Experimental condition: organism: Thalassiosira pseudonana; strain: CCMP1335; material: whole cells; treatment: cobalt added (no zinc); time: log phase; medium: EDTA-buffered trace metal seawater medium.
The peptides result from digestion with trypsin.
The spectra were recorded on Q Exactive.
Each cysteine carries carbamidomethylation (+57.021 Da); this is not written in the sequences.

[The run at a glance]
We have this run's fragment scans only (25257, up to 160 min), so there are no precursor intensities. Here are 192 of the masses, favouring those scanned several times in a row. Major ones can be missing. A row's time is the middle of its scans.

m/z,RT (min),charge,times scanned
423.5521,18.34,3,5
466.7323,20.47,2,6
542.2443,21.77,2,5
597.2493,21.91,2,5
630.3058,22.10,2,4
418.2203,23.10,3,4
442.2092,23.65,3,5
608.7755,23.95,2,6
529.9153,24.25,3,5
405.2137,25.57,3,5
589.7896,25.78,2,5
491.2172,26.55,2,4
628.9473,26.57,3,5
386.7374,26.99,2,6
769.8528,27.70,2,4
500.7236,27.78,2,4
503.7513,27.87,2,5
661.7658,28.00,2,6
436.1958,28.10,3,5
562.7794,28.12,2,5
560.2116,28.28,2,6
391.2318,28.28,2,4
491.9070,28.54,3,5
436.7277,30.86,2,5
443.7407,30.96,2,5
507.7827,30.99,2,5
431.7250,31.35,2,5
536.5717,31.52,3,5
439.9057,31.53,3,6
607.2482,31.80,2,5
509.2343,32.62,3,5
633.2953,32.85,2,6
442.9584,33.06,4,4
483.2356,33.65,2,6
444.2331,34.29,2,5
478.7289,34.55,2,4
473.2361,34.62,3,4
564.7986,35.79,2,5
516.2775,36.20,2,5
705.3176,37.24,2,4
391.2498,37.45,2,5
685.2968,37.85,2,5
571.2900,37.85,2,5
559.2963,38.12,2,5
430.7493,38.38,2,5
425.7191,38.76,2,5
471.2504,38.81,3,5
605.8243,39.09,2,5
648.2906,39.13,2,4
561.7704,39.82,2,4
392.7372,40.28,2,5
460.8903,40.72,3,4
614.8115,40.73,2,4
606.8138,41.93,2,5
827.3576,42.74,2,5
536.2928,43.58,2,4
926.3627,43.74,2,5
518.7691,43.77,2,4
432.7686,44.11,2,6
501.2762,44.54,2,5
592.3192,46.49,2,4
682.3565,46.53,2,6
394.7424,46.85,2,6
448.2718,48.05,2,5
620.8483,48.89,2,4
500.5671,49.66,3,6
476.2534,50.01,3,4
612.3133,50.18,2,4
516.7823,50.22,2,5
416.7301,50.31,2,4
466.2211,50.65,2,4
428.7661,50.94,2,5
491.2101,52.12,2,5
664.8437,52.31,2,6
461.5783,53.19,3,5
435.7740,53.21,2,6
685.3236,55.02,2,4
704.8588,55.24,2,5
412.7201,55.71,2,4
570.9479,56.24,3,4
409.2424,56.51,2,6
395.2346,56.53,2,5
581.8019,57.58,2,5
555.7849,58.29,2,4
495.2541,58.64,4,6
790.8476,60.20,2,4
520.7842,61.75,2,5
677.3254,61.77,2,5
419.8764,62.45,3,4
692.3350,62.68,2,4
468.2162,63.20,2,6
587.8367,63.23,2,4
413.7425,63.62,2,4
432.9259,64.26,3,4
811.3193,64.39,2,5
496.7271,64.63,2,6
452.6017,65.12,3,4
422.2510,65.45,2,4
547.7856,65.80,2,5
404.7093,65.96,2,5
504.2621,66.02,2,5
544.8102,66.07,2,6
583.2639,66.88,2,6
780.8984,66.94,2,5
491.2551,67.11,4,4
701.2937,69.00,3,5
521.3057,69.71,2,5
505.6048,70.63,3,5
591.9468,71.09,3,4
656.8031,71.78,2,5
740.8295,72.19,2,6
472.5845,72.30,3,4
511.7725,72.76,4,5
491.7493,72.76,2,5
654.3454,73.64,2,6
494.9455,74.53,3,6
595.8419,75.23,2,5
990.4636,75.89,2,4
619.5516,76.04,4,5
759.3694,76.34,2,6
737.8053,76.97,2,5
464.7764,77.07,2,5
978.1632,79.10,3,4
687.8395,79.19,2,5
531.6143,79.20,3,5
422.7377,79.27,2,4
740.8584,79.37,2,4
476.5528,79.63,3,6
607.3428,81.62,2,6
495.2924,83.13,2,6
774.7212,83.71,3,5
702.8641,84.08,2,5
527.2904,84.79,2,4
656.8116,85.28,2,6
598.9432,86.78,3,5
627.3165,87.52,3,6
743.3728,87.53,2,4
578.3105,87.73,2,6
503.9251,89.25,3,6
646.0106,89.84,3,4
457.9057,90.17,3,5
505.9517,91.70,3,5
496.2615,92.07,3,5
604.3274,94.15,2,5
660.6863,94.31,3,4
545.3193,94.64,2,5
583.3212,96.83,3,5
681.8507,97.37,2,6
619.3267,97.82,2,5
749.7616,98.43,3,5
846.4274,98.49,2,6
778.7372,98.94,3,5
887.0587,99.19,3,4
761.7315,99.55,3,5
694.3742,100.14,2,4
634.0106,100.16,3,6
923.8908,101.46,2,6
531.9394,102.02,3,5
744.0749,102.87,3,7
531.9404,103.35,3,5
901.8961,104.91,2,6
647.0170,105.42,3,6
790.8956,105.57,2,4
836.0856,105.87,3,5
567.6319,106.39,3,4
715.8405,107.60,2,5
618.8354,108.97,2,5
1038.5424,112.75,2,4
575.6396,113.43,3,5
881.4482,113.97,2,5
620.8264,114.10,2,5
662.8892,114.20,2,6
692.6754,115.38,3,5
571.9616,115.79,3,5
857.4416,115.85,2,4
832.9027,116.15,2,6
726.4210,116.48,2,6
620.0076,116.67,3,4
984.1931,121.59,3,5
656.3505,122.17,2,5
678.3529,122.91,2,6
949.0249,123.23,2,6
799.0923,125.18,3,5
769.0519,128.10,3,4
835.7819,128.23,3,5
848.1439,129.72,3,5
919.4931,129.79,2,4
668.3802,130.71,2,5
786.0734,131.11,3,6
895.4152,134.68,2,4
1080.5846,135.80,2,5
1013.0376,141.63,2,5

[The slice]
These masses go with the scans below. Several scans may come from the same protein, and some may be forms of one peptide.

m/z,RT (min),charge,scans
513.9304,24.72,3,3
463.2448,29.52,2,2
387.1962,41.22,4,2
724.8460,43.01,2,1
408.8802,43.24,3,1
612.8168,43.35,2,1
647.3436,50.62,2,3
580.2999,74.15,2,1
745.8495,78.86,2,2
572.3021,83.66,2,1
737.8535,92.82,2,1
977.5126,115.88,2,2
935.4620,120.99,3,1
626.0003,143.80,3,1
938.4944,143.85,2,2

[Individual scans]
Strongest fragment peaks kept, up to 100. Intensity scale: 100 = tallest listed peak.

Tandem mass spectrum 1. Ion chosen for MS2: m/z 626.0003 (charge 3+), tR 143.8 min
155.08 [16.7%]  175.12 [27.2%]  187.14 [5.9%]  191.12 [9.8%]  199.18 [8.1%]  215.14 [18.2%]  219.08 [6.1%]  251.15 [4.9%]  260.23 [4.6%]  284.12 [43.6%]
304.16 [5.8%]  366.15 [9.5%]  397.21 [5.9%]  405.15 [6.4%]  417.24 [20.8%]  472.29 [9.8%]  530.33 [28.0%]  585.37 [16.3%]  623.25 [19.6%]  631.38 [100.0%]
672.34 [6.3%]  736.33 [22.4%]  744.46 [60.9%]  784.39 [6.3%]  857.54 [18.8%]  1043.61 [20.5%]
Call: AFM[+15.9949]AADLPGELITLLER
Confidence: 0.99
Source protein: Clathrin heavy chain (CHC, B8C8U9, Thalassiosira pseudonana)
Peaks accounted for: internal PG = 155.08, y1 = 175.12, internal IT-CO = 187.14, a2 = 191.12, internal IT = 215.14, internal M[+15.9949]A = 219.08, internal PGE = 284.12, y2 = 304.16, b3 = 366.15, internal ADLP = 397.21, internal M[+15.9949]AAD = 405.15, y3 = 417.24, y4 = 530.33, b6 = 623.25, y5 = 631.38, b7-CH4SO = 672.34, b7 = 736.33, y6 = 744.46, y7 = 857.54, y9 = 1043.61

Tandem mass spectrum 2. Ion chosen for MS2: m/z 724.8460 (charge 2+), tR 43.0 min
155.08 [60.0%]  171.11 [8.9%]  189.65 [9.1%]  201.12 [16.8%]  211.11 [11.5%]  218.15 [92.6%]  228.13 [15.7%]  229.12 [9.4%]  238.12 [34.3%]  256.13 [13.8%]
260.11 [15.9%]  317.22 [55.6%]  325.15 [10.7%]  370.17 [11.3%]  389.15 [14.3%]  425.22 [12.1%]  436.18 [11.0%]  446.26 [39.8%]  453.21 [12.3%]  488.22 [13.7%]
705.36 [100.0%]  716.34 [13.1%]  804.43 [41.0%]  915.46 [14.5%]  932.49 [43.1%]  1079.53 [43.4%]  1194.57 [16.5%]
Call: GPTNM[+15.9949]QVCVEVAK
Confidence: 0.99
Source protein: Clathrin heavy chain (CHC, B8C8U9, Thalassiosira pseudonana)
Peaks accounted for: b2 = 155.08, internal VA = 171.11, y2-NH3 = 201.12, internal VE-H2O = 211.11, y2 = 218.15, a3 = 228.13, internal VE = 229.12, b3-H2O = 238.12, b3 = 256.13, internal VC = 260.11, y3 = 317.22, b4 = 370.17, internal CVE = 389.15, y4 = 446.26, b5-CH4SO = 453.21, internal VCVE = 488.22, y6 = 705.36, parent-NH3^2 = 716.34, y7 = 804.43, y8-NH3 = 915.46, y8 = 932.49, y9 = 1079.53

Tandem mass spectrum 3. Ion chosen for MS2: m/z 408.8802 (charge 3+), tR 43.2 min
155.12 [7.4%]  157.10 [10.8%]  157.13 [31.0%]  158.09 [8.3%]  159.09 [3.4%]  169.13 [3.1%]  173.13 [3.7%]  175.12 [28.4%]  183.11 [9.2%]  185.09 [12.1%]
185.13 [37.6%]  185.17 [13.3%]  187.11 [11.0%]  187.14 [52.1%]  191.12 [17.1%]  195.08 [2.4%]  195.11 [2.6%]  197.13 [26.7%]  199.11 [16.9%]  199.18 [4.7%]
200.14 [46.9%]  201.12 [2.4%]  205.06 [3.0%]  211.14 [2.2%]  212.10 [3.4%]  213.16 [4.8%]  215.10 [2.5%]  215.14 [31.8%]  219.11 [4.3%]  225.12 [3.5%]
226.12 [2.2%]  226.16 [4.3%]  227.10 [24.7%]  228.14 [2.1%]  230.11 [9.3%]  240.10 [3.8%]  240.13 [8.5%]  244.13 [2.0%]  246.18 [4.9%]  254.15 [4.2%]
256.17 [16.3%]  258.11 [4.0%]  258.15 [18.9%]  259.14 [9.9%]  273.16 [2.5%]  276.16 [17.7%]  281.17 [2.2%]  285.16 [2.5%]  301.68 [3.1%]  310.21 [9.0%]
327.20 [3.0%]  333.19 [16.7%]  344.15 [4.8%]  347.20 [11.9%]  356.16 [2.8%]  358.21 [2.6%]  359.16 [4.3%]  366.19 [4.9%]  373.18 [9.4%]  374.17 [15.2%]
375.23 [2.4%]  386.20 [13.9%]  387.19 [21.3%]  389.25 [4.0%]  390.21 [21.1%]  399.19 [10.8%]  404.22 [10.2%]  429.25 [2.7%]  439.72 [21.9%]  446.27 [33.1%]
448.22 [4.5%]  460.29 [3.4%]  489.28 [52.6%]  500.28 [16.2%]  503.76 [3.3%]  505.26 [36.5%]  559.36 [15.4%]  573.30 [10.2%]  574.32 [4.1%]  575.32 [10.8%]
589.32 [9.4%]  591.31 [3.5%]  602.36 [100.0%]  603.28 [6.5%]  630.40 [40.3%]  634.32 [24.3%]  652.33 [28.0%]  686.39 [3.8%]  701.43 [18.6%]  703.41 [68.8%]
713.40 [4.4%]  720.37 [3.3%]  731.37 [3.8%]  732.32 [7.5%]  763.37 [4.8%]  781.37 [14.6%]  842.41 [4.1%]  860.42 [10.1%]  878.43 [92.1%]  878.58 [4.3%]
Call: FAKPEFTQEK
Confidence: 0.99
Source protein: Clathrin heavy chain (CHC, B8C8U9, Thalassiosira pseudonana)
Peaks accounted for: a2 = 191.12, b2 = 219.11, y4-H2O^2 = 244.13, y2-H2O = 258.15, y2 = 276.16, internal TQE = 359.16, internal PEF = 374.17, y3-H2O = 386.20, y3-NH3 = 387.19, y3 = 404.22, y7^2 = 439.72, y8^2 = 503.76, y4 = 505.26, b5 = 573.30, internal PEFTQ = 603.28, y5-H2O = 634.32, y5 = 652.33, b6 = 720.37, internal PEFTQE = 732.32, y6-H2O = 763.37, y6 = 781.37, y7-H2O = 860.42, y7 = 878.43

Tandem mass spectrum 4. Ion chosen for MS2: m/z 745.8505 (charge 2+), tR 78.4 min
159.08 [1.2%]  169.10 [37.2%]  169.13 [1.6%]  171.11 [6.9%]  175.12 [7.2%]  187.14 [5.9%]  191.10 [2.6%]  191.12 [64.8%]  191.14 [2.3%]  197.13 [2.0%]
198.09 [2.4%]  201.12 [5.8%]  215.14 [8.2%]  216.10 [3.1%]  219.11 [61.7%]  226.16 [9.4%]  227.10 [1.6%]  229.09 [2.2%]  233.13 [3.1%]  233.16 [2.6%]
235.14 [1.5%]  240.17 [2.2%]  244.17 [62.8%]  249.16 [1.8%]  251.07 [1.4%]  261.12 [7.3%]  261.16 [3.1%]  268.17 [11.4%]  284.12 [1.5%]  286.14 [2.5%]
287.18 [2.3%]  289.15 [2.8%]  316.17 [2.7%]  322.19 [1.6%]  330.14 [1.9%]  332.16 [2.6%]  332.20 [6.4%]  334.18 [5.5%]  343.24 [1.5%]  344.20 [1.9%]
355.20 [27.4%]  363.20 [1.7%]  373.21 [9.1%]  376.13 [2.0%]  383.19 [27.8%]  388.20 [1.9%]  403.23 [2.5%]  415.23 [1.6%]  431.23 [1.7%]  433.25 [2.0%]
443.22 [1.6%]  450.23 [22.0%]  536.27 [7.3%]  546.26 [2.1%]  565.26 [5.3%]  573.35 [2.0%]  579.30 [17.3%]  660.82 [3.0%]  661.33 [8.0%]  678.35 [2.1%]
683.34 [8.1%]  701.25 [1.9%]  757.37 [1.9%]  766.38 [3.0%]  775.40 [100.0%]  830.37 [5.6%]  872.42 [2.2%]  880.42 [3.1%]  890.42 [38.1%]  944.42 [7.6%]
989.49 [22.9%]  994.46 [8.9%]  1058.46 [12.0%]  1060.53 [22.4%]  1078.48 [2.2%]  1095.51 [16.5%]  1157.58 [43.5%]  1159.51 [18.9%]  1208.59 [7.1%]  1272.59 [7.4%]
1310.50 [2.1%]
Call: AFLTNNM[+15.9949]FYEPK
Confidence: 0.99
Source protein: Clathrin heavy chain (CHC, B8C8U9, Thalassiosira pseudonana)
Peaks accounted for: a2 = 191.12, b2 = 219.11, y2-H2O = 226.16, y2 = 244.17, internal TNN = 330.14, b3 = 332.20, y3-H2O = 355.20, y3 = 373.21, internal NNM[+15.9949] = 376.13, b4-H2O = 415.23, b4 = 433.25, internal LTNN = 443.22, y4 = 536.27, b6 = 661.33, y5 = 683.34, y6-CH4SO = 766.38, y6 = 830.37, y7-CH4SO = 880.42, y7 = 944.42, y8-CH4SO = 994.46, y8 = 1058.46, y9-CH4SO = 1095.51, y9 = 1159.51, y10-CH4SO = 1208.59, y10 = 1272.59

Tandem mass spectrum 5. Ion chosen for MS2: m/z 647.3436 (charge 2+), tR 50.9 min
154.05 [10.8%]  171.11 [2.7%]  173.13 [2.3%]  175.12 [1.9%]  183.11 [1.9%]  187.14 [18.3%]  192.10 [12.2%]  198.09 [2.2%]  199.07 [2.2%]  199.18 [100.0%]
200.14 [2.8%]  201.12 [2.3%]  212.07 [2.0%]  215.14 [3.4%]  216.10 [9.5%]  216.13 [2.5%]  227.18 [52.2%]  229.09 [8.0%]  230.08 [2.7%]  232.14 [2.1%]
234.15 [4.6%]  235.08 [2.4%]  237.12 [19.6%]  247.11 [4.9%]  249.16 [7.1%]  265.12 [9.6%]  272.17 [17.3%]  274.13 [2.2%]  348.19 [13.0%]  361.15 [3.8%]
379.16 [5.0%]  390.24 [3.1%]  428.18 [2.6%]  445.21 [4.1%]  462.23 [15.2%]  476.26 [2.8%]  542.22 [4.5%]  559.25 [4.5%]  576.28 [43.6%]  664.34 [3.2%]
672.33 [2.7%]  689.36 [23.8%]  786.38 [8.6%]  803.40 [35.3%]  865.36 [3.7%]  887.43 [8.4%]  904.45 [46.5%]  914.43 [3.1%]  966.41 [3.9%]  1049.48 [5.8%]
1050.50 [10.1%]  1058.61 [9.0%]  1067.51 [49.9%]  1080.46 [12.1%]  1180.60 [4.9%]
Call: LLYTNINNNSK
Confidence: 0.99
Source protein: Clathrin heavy chain (CHC, B8C8U9, Thalassiosira pseudonana)
Peaks accounted for: internal TN-H2O = 198.09, a2 = 199.18, internal TN = 216.10, y2-H2O = 216.13, b2 = 227.18, internal NN = 229.09, y2 = 234.15, internal YT-CO = 237.12, internal YT-H2O = 247.11, internal YT = 265.12, y3 = 348.19, internal YTN-H2O = 361.15, internal YTN = 379.16, b3 = 390.24, y4-NH3 = 445.21, y4 = 462.23, y5-NH3 = 559.25, y5 = 576.28, y6-NH3 = 672.33, y6 = 689.36, y7-NH3 = 786.38, y7 = 803.40, y8-NH3 = 887.43, y8 = 904.45, y9-NH3 = 1050.50, y9 = 1067.51, y10 = 1180.60

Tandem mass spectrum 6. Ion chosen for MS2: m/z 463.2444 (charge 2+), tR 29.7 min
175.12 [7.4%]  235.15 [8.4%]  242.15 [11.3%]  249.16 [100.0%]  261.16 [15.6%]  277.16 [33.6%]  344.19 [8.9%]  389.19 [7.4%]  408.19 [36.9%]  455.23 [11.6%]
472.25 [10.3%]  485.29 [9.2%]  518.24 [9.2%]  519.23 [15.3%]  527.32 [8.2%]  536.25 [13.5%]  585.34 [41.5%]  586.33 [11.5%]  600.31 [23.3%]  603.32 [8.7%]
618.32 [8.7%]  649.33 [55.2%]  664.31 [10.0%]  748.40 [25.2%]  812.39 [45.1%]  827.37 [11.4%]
Call: IYIQM[+15.9949]NK
Confidence: 0.99
Source protein: Clathrin heavy chain (CHC, B8C8U9, Thalassiosira pseudonana)
Peaks accounted for: internal IQ = 242.15, a2 = 249.16, y2 = 261.16, b2 = 277.16, y3-CH4SO = 344.19, internal IQM[+15.9949] = 389.19, y3 = 408.19, y4-CH4SO = 472.25, y4-NH3 = 519.23, y4 = 536.25, y5-CH4SO = 585.34, y5 = 649.33, y6-CH4SO = 748.40

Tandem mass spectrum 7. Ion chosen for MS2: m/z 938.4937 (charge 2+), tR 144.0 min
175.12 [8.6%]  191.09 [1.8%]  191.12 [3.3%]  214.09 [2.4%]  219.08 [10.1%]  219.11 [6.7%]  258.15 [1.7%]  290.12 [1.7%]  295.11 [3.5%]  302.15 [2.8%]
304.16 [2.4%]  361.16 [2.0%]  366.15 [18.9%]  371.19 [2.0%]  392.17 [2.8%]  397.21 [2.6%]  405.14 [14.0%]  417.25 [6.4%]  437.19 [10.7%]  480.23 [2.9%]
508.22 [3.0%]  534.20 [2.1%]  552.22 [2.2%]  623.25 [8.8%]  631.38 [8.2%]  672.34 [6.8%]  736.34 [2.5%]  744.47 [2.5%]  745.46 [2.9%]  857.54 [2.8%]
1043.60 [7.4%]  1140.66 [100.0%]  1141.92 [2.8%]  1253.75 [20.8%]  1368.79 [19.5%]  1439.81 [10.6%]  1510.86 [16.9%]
The same neutral mass as scan 1, at another charge and at about the same time. Shared peaks include scan 1's b6, b7, y1, y2, y3, y5, y7 and y9.
Call: AFM[+15.9949]AADLPGELITLLER
Confidence: 0.99
Source protein: Clathrin heavy chain (CHC, B8C8U9, Thalassiosira pseudonana)
Peaks accounted for: y1 = 175.12, internal M[+15.9949]A-CO = 191.09, a2 = 191.12, internal M[+15.9949]A = 219.08, b2 = 219.11, internal M[+15.9949]AA = 290.12, internal FM[+15.9949] = 295.11, b3-CH4SO = 302.15, y2 = 304.16, b3 = 366.15, internal AADL = 371.19, internal ADLP = 397.21, internal M[+15.9949]AAD = 405.14, y3 = 417.25, b4 = 437.19, a5 = 480.23, b5 = 508.22, b6 = 623.25, y5 = 631.38, b7-CH4SO = 672.34, b7 = 736.34, y7 = 857.54, y9 = 1043.60, y10 = 1140.66, y11 = 1253.75, y12 = 1368.79, y13 = 1439.81, y14 = 1510.86

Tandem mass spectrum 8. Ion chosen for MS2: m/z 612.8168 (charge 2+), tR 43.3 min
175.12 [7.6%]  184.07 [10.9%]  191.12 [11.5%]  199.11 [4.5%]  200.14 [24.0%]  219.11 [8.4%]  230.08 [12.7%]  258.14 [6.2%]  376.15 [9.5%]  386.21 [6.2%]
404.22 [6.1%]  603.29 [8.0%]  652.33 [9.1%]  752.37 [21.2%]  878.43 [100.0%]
Same neutral mass as scan 3, at another charge and at about the same time. The peaks in common include that scan's b2, y3, y5 and y7.
Call: FAKPEFTQEK
Confidence: 0.90
Source protein: Clathrin heavy chain (CHC, B8C8U9, Thalassiosira pseudonana)
Peaks accounted for: a2 = 191.12, internal AK = 200.14, b2 = 219.11, y2-H2O = 258.14, y3-H2O = 386.21, y3 = 404.22, y5 = 652.33, y7 = 878.43

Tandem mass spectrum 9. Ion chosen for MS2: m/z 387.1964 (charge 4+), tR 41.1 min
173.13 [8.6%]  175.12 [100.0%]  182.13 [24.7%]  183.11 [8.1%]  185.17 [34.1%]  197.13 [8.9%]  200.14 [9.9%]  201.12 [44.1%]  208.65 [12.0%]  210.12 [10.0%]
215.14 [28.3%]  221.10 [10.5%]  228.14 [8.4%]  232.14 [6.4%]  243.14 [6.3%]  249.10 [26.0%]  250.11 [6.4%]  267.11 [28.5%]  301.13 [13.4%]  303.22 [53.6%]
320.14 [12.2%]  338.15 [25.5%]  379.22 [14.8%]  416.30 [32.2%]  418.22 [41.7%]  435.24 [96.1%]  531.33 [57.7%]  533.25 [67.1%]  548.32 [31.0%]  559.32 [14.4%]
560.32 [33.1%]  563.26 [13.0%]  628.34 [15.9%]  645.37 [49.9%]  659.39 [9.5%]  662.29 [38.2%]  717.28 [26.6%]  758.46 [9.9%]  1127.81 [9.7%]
Call: AAEHYTDINDIKR
Confidence: 0.99
Source protein: Clathrin heavy chain (CHC, B8C8U9, Thalassiosira pseudonana)
Peaks accounted for: y1 = 175.12, y3-NH3^2 = 200.14, y3^2 = 208.65, y2 = 303.22, internal AEH-H2O = 320.14, internal AEH = 338.15, y3 = 416.30, y4 = 531.33, y5-NH3 = 628.34, y5 = 645.37, y6 = 758.46

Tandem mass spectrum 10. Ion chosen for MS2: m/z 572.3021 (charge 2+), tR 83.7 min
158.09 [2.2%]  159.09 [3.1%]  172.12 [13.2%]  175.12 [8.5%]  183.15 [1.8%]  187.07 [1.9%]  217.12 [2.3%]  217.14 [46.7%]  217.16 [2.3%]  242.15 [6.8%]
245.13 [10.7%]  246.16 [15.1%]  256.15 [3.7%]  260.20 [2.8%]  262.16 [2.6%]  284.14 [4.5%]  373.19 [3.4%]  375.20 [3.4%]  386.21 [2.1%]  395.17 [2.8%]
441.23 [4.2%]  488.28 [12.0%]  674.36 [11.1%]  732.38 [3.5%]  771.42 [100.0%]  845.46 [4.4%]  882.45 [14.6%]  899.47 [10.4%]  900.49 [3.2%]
Call: MLQPWLEAR
Confidence: 0.99
Source protein: Clathrin heavy chain (CHC, B8C8U9, Thalassiosira pseudonana)
Peaks accounted for: y1-NH3 = 158.09, Imm-W = 159.09, y1 = 175.12, a2 = 217.14, internal LQ = 242.15, b2 = 245.13, y2 = 246.16, internal PW-CO = 256.15, internal PW = 284.14, b3 = 373.19, y3 = 375.20, y6^2 = 386.21, y7-H2O^2 = 441.23, y4 = 488.28, y5 = 674.36, y6 = 771.42, y7-NH3 = 882.45, y7 = 899.47

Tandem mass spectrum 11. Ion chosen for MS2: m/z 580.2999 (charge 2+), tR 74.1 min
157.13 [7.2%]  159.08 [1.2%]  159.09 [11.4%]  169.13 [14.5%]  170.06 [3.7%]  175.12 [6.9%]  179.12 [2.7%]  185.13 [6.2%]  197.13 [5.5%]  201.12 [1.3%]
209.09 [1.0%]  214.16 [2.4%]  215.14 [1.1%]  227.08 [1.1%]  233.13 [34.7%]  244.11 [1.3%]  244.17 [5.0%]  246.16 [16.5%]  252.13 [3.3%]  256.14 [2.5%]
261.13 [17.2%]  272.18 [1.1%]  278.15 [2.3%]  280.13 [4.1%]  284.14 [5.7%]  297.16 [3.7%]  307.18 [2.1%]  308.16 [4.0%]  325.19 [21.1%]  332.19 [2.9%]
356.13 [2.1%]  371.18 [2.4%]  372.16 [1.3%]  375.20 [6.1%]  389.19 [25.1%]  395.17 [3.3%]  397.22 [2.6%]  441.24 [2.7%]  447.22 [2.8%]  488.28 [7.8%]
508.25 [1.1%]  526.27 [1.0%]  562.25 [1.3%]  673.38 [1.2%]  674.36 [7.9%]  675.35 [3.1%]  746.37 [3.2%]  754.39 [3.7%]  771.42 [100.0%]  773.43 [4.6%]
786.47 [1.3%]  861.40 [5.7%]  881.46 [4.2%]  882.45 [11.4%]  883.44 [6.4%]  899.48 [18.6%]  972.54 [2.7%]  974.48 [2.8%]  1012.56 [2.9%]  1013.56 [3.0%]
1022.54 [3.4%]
Against scan 10, this peptide measures about 16.00 Da heavier. Shared peaks include scan 10's y1, y2, y3, y4, y5, y6 and y7. Shifted by that mass: that scan's b2 to 261.13, b3 to 389.19.
Call: M[+15.9949]LQPWLEAR
Confidence: 0.99
Source protein: Clathrin heavy chain (CHC, B8C8U9, Thalassiosira pseudonana)
Peaks accounted for: Imm-W = 159.09, y1 = 175.12, b2-CH4SO = 197.13, a2 = 233.13, y2 = 246.16, internal PW-CO = 256.14, b2 = 261.13, internal PW = 284.14, b3-CH4SO = 325.19, b3-H2O = 371.18, b3-NH3 = 372.16, y3 = 375.20, b3 = 389.19, internal PWL = 397.22, y7-H2O^2 = 441.24, y4 = 488.28, internal PWLE = 526.27, y5 = 674.36, y6-NH3 = 754.39, y6 = 771.42, y7-H2O = 881.46, y7-NH3 = 882.45, y7 = 899.48, y8 = 1012.56, y8 iso1 = 1013.56

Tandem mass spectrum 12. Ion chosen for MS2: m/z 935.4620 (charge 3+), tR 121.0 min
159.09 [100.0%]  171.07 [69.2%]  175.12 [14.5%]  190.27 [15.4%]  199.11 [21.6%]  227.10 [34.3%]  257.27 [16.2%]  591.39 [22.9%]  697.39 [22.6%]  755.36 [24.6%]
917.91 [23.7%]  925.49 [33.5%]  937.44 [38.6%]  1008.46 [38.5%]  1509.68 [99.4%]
Call: QLIDQVVEWALPESTSADEVSCTVK
Confidence: 0.60
Source protein: Clathrin heavy chain (CHC, B8C8U9, Thalassiosira pseudonana), if the peptide is right
Peaks accounted for: Imm-W = 159.09, internal PE-CO = 199.11, internal PE = 227.10, b6 = 697.39, y14^2 = 755.36, b8 = 925.49, y8 = 937.44, y9 = 1008.46, y14 = 1509.68

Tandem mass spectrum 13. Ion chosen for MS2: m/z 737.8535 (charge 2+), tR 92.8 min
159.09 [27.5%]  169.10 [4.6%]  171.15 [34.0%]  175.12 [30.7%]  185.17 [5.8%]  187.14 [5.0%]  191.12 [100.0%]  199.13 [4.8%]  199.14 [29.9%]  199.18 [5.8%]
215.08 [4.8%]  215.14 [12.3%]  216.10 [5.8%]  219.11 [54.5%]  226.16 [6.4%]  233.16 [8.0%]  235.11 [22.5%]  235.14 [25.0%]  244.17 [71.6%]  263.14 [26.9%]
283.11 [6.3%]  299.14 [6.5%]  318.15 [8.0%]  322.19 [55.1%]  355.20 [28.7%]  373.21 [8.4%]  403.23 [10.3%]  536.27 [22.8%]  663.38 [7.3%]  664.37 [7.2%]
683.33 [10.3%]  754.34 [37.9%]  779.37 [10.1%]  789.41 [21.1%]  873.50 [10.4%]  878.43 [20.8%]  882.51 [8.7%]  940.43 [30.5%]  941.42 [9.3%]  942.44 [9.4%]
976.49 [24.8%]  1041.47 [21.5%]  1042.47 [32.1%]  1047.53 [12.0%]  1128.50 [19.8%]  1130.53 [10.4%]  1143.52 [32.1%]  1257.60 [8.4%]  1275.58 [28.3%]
Compared with scan 4, the neutral mass is about 15.99 Da lighter. The peaks in common include scan 4's b2, y2, y3, y4 and y5. Shifted by that mass: scan 4's y8 to 1042.47, y9 to 1143.52.
Call: AFLTNNMFYEPK
Confidence: 0.99
Source protein: Clathrin heavy chain (CHC, B8C8U9, Thalassiosira pseudonana)
Peaks accounted for: a2 = 191.12, b2 = 219.11, y2-H2O = 226.16, y2 = 244.17, y3-H2O = 355.20, y3 = 373.21, y4 = 536.27, y5 = 683.33, y8 = 1042.47, y9 = 1143.52

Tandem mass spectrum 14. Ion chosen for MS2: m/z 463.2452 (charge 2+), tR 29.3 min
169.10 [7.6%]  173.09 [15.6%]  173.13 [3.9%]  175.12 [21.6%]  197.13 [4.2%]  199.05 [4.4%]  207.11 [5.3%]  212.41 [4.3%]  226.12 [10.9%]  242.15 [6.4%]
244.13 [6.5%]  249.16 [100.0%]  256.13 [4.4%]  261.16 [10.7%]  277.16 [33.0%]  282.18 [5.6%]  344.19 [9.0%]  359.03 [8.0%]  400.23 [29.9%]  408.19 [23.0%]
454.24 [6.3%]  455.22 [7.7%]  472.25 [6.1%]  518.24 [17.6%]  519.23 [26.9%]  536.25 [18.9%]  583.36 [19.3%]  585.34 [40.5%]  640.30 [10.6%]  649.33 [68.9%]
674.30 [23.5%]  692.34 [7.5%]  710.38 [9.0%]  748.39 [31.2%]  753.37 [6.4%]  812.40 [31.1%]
The same precursor as scan 6 and at about the same time. The peaks in common include that scan's b2, y2, y3, y4 and y5.
Call: IYIQM[+15.9949]NK
Confidence: 0.99
Source protein: Clathrin heavy chain (CHC, B8C8U9, Thalassiosira pseudonana)
Peaks accounted for: internal IQ = 242.15, y2-NH3 = 244.13, a2 = 249.16, y2 = 261.16, b2 = 277.16, y3-CH4SO = 344.19, y3 = 408.19, parent-H2O^2 = 454.24, y4-CH4SO = 472.25, y4-H2O = 518.24, y4-NH3 = 519.23, y4 = 536.25, y5-CH4SO = 585.34, y5 = 649.33, y6 = 812.40

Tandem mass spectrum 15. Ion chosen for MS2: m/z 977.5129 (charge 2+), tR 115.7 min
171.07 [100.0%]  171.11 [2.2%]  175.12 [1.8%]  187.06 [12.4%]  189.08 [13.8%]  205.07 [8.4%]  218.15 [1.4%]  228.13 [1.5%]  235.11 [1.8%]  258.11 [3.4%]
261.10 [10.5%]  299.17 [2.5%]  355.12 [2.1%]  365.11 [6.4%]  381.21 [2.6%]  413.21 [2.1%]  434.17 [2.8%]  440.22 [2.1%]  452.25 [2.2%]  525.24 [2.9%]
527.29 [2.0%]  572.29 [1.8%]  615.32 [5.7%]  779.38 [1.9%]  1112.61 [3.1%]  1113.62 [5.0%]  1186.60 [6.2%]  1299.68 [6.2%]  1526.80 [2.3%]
Call: GLQENLLDTELIYAYAK
Confidence: 0.99
Source protein: Clathrin heavy chain (CHC, B8C8U9, Thalassiosira pseudonana)
Peaks accounted for: b2 = 171.11, y2 = 218.15, b3 = 299.17, y3 = 381.21, y4 = 452.25, b5-NH3 = 525.24, y9-H2O^2 = 527.29, y5 = 615.32, y10 = 1186.60, y11 = 1299.68, y13 = 1526.80

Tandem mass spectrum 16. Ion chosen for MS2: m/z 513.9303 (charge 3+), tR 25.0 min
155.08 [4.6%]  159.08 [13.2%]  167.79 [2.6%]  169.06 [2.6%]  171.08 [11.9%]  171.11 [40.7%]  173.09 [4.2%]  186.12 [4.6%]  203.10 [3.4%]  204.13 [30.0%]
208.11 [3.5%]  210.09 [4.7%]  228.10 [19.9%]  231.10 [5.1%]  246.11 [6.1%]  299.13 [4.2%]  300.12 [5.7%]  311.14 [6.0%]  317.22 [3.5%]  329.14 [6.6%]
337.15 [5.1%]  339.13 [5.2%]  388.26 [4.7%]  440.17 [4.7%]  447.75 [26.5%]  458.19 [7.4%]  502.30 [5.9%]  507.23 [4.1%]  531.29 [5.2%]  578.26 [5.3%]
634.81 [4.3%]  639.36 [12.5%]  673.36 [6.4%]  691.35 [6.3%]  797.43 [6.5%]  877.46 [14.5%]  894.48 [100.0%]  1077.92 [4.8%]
Call: VATGSTEPGTHNALGK
Confidence: 0.99
Source protein: Clathrin heavy chain (CHC, B8C8U9, Thalassiosira pseudonana)
Peaks accounted for: internal PG = 155.08, internal TG = 159.08, b2 = 171.11, internal AT = 173.09, y2-H2O = 186.12, internal TE-CO = 203.10, y2 = 204.13, internal TGS-H2O = 228.10, internal TE = 231.10, internal TGS = 246.11, y3 = 317.22, y4 = 388.26, y9^2 = 447.75, y5 = 502.30, internal PGTHN = 507.23, y13^2 = 634.81, y6 = 639.36, y8 = 797.43, y9-NH3 = 877.46, y9 = 894.48

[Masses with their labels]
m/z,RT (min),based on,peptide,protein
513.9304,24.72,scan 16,VATGSTEPGTHNALGK,CHC
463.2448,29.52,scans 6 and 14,IYIQM[+15.9949]NK,CHC
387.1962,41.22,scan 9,AAEHYTDINDIKR,CHC
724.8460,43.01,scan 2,GPTNM[+15.9949]QVCVEVAK,CHC
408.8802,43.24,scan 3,FAKPEFTQEK,CHC
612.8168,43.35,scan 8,FAKPEFTQEK,CHC
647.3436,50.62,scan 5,LLYTNINNNSK,CHC
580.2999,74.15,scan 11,M[+15.9949]LQPWLEAR,CHC
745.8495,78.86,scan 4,AFLTNNM[+15.9949]FYEPK,CHC
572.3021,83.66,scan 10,MLQPWLEAR,CHC
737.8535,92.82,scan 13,AFLTNNMFYEPK,CHC
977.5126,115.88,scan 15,GLQENLLDTELIYAYAK,CHC
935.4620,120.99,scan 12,QLIDQVVEWALPESTSADEVSCTVK (uncertain),"CHC, if the peptide is right"
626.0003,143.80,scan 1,AFM[+15.9949]AADLPGELITLLER,CHC
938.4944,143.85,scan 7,AFM[+15.9949]AADLPGELITLLER,CHC

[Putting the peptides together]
- Scans 1, 2, 3, 4, 5, 6, 7, 8, 9, 10, 11, 13, 14, 15 and 16: 10 peptides of Clathrin heavy chain (CHC, B8C8U9, Thalassiosira pseudonana). These scans cover residues 628-640, 676-688, 858-889, 893-904, 997-1013, 1080-1089, 1181-1197 and 1234-1244 of its 1718 residues. Scan 12 may belong here too.